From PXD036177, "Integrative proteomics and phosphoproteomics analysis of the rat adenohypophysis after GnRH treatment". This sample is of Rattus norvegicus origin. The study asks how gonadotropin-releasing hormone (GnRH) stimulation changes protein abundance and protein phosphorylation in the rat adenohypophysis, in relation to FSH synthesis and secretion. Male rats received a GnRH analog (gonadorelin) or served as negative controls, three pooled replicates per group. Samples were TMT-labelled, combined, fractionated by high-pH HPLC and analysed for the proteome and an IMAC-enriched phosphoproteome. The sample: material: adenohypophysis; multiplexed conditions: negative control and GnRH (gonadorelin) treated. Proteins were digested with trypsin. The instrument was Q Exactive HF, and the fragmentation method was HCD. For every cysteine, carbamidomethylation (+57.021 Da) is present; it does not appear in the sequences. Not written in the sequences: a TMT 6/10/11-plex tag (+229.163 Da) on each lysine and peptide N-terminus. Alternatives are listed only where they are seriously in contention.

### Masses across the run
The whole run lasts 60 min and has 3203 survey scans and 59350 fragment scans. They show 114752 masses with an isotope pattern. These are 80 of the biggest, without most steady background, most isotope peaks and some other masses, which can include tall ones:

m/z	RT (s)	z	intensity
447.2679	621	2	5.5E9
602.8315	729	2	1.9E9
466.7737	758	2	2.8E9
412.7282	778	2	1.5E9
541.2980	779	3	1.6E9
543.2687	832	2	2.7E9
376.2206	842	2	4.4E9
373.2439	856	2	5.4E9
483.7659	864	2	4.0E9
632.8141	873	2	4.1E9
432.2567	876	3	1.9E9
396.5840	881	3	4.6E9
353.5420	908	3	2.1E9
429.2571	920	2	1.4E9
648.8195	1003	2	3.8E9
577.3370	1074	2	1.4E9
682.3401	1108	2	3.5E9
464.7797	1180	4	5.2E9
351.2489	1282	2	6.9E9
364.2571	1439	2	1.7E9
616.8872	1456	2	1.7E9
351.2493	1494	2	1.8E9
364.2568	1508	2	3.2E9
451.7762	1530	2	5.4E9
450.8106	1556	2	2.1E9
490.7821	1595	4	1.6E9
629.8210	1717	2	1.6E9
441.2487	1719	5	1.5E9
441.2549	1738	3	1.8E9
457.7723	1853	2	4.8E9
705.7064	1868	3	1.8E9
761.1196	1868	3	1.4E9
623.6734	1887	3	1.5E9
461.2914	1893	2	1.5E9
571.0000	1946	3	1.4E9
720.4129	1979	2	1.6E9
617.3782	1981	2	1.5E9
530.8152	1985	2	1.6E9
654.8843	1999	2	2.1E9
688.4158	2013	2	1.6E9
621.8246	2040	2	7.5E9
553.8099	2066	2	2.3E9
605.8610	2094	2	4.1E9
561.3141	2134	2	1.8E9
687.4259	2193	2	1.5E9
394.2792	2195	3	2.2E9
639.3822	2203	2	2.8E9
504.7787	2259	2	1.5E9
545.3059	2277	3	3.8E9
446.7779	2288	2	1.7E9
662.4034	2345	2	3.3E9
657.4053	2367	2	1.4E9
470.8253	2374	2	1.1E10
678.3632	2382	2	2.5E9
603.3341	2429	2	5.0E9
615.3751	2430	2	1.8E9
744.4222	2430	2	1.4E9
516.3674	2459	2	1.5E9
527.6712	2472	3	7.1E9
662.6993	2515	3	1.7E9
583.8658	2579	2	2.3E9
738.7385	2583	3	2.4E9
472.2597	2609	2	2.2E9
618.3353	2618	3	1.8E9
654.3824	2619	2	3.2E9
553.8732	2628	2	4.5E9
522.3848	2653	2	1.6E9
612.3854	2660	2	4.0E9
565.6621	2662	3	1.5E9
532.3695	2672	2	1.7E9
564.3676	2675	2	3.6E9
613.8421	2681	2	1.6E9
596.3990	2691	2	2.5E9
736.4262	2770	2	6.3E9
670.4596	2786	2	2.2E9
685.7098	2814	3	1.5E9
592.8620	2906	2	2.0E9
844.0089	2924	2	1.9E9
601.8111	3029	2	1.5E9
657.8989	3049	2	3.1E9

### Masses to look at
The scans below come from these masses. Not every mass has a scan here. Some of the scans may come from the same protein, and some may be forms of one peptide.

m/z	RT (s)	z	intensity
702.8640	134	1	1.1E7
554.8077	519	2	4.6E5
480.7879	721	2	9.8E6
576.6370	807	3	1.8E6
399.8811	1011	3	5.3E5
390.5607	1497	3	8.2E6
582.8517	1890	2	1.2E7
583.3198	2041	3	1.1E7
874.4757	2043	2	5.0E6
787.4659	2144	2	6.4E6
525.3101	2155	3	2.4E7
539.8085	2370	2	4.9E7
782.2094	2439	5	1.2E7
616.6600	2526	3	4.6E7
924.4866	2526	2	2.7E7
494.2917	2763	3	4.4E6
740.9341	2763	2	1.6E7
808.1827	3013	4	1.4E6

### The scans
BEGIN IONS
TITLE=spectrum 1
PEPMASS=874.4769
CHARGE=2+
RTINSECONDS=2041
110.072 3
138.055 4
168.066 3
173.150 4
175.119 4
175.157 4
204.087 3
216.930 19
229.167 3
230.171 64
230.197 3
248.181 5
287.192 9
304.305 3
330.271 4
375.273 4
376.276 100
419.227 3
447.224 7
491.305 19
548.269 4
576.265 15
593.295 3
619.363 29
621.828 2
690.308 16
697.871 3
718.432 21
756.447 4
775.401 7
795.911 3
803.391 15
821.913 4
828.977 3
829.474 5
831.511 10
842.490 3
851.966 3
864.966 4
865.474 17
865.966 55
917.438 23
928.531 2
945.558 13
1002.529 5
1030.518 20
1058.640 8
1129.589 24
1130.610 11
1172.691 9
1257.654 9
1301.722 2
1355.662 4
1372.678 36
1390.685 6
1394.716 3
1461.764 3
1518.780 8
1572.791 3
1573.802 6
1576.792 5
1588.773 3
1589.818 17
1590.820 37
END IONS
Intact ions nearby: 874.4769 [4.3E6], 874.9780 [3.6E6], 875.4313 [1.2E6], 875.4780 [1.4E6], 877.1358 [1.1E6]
First choice: GCENLNLVQDK [high]
Marked peaks: y1 376.276; y2 491.305; y3 619.363; y4 718.432; y5 831.511; y6 945.558; y7 1058.640; y8 1172.691; y9 1301.722; y10 1461.764; b1 287.192; b2 447.224; b3 576.265; b4 690.308; b5 803.391; b6 917.438; b7 1030.518; b8 1129.589; b9 1257.654; b10 1372.678; y6-NH3 928.531; b10-NH3 1355.662; a2 419.227; a3 548.269; a5 775.401; a7 1002.529; p-H2O++ 865.474; p-NH3++ 865.966; tag ion 230.171

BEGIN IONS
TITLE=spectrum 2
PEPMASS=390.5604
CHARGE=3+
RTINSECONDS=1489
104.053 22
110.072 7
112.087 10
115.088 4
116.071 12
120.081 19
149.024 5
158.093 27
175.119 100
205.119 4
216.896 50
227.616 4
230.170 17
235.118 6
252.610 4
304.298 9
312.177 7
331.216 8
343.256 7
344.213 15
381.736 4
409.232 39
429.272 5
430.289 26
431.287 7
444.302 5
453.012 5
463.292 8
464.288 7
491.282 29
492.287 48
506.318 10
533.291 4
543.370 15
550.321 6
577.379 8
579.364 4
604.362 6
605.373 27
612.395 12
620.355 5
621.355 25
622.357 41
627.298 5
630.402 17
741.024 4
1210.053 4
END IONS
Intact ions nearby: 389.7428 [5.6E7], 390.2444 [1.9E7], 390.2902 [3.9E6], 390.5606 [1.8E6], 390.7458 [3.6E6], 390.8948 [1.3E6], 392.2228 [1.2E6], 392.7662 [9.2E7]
First choice: TVLSMPHR [high]
Marked peaks: y1 175.119; y2 312.177; y3 409.232; y3++ 205.119; y5 627.298; b1 331.216; b2 430.289; b3 543.370; b4 630.402; y1-NH3 158.093; b4-H2O 612.395; internal-PH 235.118; imm(M) 104.053; imm(H) 110.072; imm(R-NH3) 112.087; tag ion 230.170

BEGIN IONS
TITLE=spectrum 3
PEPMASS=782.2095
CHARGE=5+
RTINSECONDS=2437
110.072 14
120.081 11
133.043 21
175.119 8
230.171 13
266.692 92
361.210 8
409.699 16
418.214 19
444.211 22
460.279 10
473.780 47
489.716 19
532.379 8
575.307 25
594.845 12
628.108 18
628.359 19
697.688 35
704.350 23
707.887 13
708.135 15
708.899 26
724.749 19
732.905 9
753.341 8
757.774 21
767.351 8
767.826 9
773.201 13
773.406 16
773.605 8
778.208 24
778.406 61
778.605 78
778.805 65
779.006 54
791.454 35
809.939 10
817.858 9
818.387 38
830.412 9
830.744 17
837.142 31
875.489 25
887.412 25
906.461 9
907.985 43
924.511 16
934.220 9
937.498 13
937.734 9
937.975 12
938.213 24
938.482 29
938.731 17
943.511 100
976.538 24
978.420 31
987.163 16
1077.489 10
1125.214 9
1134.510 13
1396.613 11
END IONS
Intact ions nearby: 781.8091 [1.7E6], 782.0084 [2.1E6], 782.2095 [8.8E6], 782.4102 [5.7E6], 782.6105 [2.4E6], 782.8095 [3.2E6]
First choice: MVDENCVGFDHTVKPVSDVELETPTDKR isolated at M+2 [high]
Marked peaks: y1 175.119; y2 532.379; y2++ 266.692; y6++ 473.780; y8++ 594.845; y10++ 708.899; y12++ 809.939; y14++ 907.985; y15+++ 724.749; y16+++ 757.774; y17+++ 791.454; y18+++ 837.142; y19+++ 875.489; y20+++ 924.511; y21+++ 943.511; y22+++ 976.538; b1 361.210; b2 460.279; b3 575.307; b4 704.350; b5 818.387; b6 978.420; b7 1077.489; b8 1134.510; b10 1396.613; b11++ 767.351; b12++ 817.858; b14+++ 697.688; b18+++ 830.412; b20+++ 906.461; b22+++ 987.163; b26+++ 1125.214; p-H2O^5 778.208; p-NH3^5 778.406; imm(H) 110.072; imm(F) 120.081; imm(C(cam)) 133.043; tag ion 230.171; p-NH3^5 M+1 778.605; p-NH3^5 M+2 778.805; p-NH3^5 M+3 779.006; b18+++ M+1 830.744

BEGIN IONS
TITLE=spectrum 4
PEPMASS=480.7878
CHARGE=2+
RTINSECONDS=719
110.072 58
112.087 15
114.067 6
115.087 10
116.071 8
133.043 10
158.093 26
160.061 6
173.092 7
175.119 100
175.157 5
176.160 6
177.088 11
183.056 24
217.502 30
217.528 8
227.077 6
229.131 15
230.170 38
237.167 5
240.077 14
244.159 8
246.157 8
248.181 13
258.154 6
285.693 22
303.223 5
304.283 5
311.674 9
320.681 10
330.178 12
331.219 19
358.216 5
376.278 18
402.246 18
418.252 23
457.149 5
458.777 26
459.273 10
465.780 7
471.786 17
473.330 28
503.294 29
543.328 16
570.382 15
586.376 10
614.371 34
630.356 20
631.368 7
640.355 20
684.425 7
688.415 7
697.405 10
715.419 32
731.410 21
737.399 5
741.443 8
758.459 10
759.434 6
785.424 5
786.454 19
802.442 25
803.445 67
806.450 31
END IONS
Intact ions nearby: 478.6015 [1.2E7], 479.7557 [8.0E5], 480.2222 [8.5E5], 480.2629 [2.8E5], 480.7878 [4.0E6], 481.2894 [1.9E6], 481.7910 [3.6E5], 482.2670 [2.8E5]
First choice: TSPVTAR [fairly high]
Marked peaks: y1 175.119; y2 246.157; y5 543.328; y6 630.356; b1 331.219; b2 418.252; b4 614.371; b5 715.419; b6 786.454; y1-NH3 158.093; y2-NH3 229.131; y3-NH3 330.178; b5-H2O 697.405; a1 303.223; a4 586.376; a6 758.459; p-H2O++ 471.786; imm(R-NH3) 112.087; tag ion 230.170

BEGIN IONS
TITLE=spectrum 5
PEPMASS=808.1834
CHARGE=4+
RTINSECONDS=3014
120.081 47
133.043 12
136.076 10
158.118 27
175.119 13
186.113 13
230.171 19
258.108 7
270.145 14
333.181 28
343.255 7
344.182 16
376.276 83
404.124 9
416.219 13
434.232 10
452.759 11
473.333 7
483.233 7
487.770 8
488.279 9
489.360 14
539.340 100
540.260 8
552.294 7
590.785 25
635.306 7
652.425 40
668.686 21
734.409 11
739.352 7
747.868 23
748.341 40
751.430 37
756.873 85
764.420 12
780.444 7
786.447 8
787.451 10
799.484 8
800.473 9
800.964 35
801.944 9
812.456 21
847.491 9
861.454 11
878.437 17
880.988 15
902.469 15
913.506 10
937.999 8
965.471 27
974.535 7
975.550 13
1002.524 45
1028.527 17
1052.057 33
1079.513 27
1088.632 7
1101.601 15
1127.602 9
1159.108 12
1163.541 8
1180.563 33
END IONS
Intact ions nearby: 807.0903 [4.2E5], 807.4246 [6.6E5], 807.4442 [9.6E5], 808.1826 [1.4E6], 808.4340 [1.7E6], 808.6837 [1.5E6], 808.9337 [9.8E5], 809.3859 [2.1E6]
First choice: LEVTDDLEKVCNEVVDTCLYK [high]
Marked peaks: y1 376.276; y2 539.340; y3 652.425; y4 812.456; y5 913.506; y6 1028.527; y7 1127.602; b1 343.255; b5 787.451; b6 902.469; b9++ 751.430; b10++ 800.964; b11++ 880.988; b12++ 937.999; b13++ 1002.524; b14++ 1052.057; b15++ 1101.601; b16++ 1159.108; internal-CNE 404.124; imm(C(cam)) 133.043; imm(Y) 136.076; tag ion 230.171

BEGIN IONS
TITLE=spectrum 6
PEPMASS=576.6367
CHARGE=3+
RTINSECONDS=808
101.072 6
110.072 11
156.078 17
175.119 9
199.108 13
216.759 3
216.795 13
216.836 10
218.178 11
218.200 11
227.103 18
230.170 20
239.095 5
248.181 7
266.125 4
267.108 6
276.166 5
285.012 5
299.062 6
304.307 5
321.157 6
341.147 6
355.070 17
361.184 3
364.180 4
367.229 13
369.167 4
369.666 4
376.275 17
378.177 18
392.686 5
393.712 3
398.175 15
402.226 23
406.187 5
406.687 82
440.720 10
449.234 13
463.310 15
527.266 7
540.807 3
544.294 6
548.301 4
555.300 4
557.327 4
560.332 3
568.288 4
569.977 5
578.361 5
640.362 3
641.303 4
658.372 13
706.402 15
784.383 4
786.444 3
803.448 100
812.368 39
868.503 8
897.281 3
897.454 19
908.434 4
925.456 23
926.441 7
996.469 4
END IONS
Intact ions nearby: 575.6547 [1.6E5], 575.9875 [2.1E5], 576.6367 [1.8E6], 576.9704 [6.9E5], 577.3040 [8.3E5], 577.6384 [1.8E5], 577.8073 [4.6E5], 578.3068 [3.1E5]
First choice: HCNNGIPENSK [high]
Marked peaks: y1 376.275; y2 463.310; y4 706.402; y5 803.448; y5++ 402.226; y8++ 544.294; b1 367.229; b2 527.266; b3 641.303; b3++ 321.157; b4++ 378.177; b5 812.368; b5++ 406.687; b6 925.456; y3-NH3 560.332; y5-NH3++ 393.712; b4-H2O++ 369.167; b4-NH3++ 369.666; b5-NH3++ 398.175; b6-NH3 908.434; a6 897.454; internal-PE-CO 199.108; internal-PE 227.103; internal-PEN 341.147; imm(H) 110.072; tag ion 230.170

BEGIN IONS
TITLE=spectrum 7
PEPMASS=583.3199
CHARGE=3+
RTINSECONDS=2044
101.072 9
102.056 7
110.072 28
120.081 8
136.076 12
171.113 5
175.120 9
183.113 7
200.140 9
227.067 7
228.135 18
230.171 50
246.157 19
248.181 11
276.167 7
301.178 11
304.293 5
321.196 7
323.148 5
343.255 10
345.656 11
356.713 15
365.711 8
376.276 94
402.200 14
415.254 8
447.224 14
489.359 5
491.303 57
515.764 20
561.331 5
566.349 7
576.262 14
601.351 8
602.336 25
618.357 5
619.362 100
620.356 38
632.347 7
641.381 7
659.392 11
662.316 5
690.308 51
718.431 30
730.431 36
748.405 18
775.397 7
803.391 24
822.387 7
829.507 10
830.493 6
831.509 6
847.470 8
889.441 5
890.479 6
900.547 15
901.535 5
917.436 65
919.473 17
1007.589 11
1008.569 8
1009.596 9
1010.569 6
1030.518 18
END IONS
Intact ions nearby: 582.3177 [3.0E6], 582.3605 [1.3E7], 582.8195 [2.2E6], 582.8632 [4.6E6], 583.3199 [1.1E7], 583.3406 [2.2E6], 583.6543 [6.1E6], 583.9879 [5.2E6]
The same neutral mass as scan 1, in a different charge state and at about the same time. The peaks in common include scan 1's b5, b6, b7, y1, y2, y3, y4 and y5.
First choice: GCENLNLVQDK [high]
Marked peaks: y1 376.276; y2 491.303; y2++ 246.157; y3 619.362; y4 718.431; y5 831.509; b2 447.224; b3 576.262; b4 690.308; b5 803.391; b6 917.436; b7 1030.518; y3-H2O 601.351; y3-NH3 602.336; y3-H2O++ 301.178; a4 662.316; a5 775.397; a6 889.441; internal-NL-CO 200.140; internal-NL 228.135; imm(Q) 101.072; imm(E) 102.056; tag ion 230.171

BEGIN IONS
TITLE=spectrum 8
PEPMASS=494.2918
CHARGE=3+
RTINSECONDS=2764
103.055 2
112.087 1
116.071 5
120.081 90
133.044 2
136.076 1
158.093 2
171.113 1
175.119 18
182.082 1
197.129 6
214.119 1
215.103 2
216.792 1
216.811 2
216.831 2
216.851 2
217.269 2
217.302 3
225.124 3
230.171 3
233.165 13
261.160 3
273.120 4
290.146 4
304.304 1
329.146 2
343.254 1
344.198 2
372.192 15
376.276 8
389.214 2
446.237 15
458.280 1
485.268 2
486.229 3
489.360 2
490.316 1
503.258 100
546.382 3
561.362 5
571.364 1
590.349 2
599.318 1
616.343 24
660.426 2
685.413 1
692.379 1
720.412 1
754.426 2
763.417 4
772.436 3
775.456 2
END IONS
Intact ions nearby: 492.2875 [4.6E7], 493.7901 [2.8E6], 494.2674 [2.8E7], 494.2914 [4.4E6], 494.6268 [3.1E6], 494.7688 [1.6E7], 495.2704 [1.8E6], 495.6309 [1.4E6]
First choice: IFAVDCGLK [high]
Marked peaks: y1 376.276; y2 489.360; y3 546.382; b1 343.254; b3 561.362; b4 660.426; b5 775.456; imm(F) 120.081; imm(C(cam)) 133.044; tag ion 230.171

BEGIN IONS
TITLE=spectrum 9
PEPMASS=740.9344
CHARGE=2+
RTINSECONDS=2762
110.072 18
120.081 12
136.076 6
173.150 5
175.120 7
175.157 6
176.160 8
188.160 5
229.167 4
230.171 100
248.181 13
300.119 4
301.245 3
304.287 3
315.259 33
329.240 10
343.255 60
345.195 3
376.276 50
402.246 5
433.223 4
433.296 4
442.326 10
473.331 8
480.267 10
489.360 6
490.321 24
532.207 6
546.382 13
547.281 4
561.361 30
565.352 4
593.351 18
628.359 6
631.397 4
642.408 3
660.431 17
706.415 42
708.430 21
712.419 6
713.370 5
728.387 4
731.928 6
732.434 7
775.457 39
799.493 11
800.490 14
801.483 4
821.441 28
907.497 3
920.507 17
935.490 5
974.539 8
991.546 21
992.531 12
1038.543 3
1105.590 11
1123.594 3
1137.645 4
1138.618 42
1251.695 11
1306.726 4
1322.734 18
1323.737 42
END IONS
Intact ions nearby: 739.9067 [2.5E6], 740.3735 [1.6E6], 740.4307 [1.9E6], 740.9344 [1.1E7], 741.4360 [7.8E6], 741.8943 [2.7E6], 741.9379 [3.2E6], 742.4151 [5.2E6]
Same neutral mass as scan 8, at another charge and at about the same time. The peaks in common include scan 8's b1, b3, b4, b5, y1, y2 and y3.
First choice: IFAVDCGLK [high]
Marked peaks: y1 376.276; y2 489.360; y3 546.382; y4 706.415; y5 821.441; y6 920.507; y7 991.546; y8 1138.618; b1 343.255; b2 490.321; b3 561.361; b4 660.431; b5 775.457; b6 935.490; b8 1105.590; y4-NH3++ 345.195; a1 315.259; a6 907.497; p-H2O++ 731.928; imm(F) 120.081; tag ion 230.171; p-H2O++ M+1 732.434

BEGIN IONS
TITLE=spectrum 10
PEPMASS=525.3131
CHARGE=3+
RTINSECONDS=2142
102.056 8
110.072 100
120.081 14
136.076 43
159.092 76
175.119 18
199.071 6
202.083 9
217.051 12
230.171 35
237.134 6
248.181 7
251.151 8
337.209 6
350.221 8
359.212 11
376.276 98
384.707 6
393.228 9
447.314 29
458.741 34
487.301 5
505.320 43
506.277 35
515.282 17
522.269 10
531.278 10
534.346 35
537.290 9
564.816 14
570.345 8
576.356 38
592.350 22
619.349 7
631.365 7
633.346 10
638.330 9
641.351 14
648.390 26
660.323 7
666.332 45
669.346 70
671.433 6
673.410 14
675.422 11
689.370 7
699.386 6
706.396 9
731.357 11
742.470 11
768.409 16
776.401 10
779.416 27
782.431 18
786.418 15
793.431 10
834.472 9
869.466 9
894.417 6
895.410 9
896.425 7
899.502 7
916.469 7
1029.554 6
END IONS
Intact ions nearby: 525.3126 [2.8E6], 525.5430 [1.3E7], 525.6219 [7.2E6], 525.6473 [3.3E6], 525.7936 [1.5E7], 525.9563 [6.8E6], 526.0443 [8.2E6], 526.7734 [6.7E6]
First choice: APTAESLVAEK [high]
Marked peaks: y1 376.276; y2 505.320; y3 576.356; y4 675.422; y8+++ 359.212; b4 570.345; b5 699.386; b6 786.418; b7 899.502; b6-H2O 768.409; imm(E) 102.056; tag ion 230.171

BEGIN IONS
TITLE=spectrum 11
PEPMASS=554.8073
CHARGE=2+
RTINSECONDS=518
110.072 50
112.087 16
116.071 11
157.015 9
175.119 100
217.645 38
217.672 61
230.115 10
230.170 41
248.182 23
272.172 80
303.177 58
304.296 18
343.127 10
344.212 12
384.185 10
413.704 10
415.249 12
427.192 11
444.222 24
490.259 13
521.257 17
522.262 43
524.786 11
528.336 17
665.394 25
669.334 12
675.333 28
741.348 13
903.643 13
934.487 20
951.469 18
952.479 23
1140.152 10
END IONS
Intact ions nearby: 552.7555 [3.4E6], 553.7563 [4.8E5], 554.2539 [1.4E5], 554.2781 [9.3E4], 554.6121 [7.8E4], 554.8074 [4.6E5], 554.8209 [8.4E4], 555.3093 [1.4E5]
First choice: NAIHPGDR [medium]
Marked peaks: y1 175.119; y4 444.222; b1 344.212; b2 415.249; b3 528.336; b4 665.394; b7 934.487; y4-NH3 427.192; imm(H) 110.072; imm(R-NH3) 112.087; tag ion 230.170

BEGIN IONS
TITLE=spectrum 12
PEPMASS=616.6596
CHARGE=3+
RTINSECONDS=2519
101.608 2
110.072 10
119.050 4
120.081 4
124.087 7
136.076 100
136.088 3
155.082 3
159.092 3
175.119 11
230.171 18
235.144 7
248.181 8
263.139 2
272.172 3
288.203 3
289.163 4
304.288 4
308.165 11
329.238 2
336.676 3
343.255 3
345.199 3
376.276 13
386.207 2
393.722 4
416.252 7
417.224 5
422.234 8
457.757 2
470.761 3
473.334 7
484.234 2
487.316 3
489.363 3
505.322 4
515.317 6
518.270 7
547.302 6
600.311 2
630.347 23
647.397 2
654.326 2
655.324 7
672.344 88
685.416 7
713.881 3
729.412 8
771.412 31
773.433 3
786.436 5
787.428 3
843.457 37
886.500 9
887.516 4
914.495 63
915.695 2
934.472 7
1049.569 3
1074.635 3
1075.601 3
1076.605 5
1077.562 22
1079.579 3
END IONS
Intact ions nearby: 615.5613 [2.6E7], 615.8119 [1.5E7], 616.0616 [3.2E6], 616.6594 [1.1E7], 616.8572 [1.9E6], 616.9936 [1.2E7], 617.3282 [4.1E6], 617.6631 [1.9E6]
First choice: WVDVGGAYVGPTQNR [high]
Marked peaks: y1 175.119; y2 289.163; y3 417.224; y4 518.270; y5++ 308.165; y6 672.344; y6++ 336.676; y7 771.412; y7++ 386.207; y8 934.472; b1 416.252; b2 515.317; b3 630.347; b4 729.412; b5 786.436; b6 843.457; b7 914.495; b8 1077.562; a7 886.500; a8 1049.569; internal-GP 155.082; internal-YV-CO 235.144; internal-YV 263.139; imm(Y) 136.076; imm(W) 159.092; tag ion 230.171

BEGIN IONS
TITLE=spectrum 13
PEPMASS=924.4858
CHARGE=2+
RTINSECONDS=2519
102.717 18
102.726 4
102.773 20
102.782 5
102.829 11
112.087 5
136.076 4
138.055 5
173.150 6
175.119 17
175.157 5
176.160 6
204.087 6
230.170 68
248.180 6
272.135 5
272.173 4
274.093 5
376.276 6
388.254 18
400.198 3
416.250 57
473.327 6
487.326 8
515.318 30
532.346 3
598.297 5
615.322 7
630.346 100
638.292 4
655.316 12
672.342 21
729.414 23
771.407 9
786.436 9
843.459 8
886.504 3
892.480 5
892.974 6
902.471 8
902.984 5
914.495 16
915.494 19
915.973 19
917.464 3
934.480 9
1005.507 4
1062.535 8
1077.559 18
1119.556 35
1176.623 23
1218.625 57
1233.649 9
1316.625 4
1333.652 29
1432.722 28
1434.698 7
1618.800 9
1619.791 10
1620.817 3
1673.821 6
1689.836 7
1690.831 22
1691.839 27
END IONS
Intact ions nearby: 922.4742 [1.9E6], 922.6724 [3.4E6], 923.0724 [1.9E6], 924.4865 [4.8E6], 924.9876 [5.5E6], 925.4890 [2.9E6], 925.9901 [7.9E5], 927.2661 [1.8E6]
Same neutral mass as scan 12, in a different charge state and at about the same time. Shared peaks include that scan's b5, b6, b7, b8, y1, y6, y7 and y8.
First choice: WVDVGGAYVGPTQNR [high]
Marked peaks: y1 175.119; y5 615.322; y6 672.342; y7 771.407; y8 934.480; y9 1005.507; y10 1062.535; y11 1119.556; y12 1218.625; y13 1333.652; y14 1432.722; b1 416.250; b2 515.318; b3 630.346; b4 729.414; b5 786.436; b6 843.459; b7 914.495; b8 1077.559; b9 1176.623; b10 1233.649; y2-NH3 272.135; y3-NH3 400.198; y5-NH3 598.297; y6-NH3 655.316; y13-NH3 1316.625; a1 388.254; a2 487.326; a7 886.504; p-NH3++ 915.973; imm(R-NH3) 112.087; imm(Y) 136.076; tag ion 230.170

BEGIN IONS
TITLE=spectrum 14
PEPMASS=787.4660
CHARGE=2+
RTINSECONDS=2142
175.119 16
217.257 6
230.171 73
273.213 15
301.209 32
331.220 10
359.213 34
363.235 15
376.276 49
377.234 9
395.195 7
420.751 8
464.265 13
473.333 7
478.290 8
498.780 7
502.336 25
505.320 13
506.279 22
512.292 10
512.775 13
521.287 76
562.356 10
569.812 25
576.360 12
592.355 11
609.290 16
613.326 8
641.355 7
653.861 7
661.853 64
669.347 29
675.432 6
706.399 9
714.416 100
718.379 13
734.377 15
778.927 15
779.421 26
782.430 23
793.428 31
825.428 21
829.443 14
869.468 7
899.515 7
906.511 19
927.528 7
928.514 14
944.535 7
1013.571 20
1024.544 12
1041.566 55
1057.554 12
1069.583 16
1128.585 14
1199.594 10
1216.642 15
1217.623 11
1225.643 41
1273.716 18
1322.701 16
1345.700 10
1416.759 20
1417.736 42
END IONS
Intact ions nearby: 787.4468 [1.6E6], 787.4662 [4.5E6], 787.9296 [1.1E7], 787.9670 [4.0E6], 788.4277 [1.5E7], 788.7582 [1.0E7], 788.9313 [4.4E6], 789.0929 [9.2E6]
The same neutral mass as scan 10, at another charge and at about the same time. Recurring here: scan 10's b7, y1, y2, y3 and y4.
First choice: APTAESLVAEK [fairly high]
Marked peaks: y1 376.276; y2 505.320; y3 576.360; y4 675.432; y10 1273.716; b1 301.209; b7 899.515; a1 273.213; tag ion 230.171
Further peaks fit a co-eluting peptide: RGNPVSSNPPAEVDPDTILR [z=3] - y1 175.119; y4 502.336; y6 714.416; y7 829.443; b7 927.528; y8 928.514; b8 1041.566; y9 1057.554; y11 1225.643; y12 1322.701

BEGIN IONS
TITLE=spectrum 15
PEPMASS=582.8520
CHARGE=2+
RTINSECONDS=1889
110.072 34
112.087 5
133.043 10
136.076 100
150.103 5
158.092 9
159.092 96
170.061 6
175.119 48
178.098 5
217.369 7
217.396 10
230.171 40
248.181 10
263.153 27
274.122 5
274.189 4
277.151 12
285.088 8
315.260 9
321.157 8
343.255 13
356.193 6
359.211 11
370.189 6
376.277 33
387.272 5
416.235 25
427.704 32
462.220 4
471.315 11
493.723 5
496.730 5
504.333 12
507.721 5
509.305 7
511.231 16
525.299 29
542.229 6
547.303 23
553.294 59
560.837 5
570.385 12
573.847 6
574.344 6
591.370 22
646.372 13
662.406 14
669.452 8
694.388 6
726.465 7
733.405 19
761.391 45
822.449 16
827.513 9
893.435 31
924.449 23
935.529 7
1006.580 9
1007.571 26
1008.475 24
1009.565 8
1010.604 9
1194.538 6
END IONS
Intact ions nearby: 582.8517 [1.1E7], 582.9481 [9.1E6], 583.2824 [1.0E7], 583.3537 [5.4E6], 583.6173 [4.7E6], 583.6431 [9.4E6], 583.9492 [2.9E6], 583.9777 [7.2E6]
First choice: IQVVGTYR [high]
Marked peaks: y1 175.119; y6 694.388; y7 822.449; b1 343.255; b2 471.315; b3 570.385; b4 669.452; b5 726.465; b6 827.513; y1-NH3 158.092; y2-NH3 321.157; a1 315.260; p-H2O++ 573.847; p-NH3++ 574.344; imm(R-NH3) 112.087; imm(Y) 136.076; tag ion 230.171

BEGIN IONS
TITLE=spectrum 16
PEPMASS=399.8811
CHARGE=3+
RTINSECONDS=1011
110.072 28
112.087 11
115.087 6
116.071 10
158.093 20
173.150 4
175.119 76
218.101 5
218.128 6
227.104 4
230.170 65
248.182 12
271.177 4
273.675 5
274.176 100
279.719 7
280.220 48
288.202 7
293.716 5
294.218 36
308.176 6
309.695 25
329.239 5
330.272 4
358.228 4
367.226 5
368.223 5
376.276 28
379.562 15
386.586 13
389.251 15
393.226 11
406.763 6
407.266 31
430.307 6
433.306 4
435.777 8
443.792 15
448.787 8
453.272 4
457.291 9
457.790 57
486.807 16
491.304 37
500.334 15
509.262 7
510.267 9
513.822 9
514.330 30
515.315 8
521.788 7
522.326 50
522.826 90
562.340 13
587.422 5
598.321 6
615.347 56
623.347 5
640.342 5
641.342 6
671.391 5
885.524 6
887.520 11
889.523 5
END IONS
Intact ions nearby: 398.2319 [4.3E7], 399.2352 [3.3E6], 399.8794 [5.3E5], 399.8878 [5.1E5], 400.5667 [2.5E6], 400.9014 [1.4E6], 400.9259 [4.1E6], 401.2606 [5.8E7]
First choice: none found

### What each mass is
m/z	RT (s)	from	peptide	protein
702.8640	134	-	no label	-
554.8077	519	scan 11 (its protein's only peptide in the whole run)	NAIHPGDR (uncertain)	Limk2, if the peptide is right (rests on one peptide)
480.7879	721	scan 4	TSPVTAR	Mcm3
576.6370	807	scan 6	HCNNGIPENSK	Niban2
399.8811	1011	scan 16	no label	-
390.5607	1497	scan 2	TVLSMPHR	Iqsec3
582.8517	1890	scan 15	IQVVGTYR	Mcm3
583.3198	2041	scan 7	GCENLNLVQDK	Nufip2
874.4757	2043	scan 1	GCENLNLVQDK	Nufip2
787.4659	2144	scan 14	APTAESLVAEK	Iqsec3
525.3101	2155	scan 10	APTAESLVAEK	Iqsec3
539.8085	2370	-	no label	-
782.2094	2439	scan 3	MVDENCVGFDHTVKPVSDVELETPTDKR isolated at M+2	Cad
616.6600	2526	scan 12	WVDVGGAYVGPTQNR	Maoa
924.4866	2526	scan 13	WVDVGGAYVGPTQNR	Maoa
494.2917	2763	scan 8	IFAVDCGLK	Cad
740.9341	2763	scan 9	IFAVDCGLK	Cad
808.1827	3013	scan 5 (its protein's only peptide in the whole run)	LEVTDDLEKVCNEVVDTCLYK	Ppm1a (rests on one peptide)

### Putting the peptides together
- Scans 2, 10 and 14: 2 peptides of IQ motif and SEC7 domain-containing protein 3 (Iqsec3, Q76M68). These scans cover residues 354-364 and 863-870 of its 1194 residues.
- Scans 3, 8 and 9: 2 peptides of Multifunctional protein CAD (Cad, A0A8I5ZMM2). These scans cover residues 257-265 and 861-888 of its 2321 residues.
- Scans 4 and 15: 2 peptides of DNA replication licensing factor MCM3 (Mcm3, D3ZFP4). These scans cover residues 235-242 and 610-616 of its 813 residues.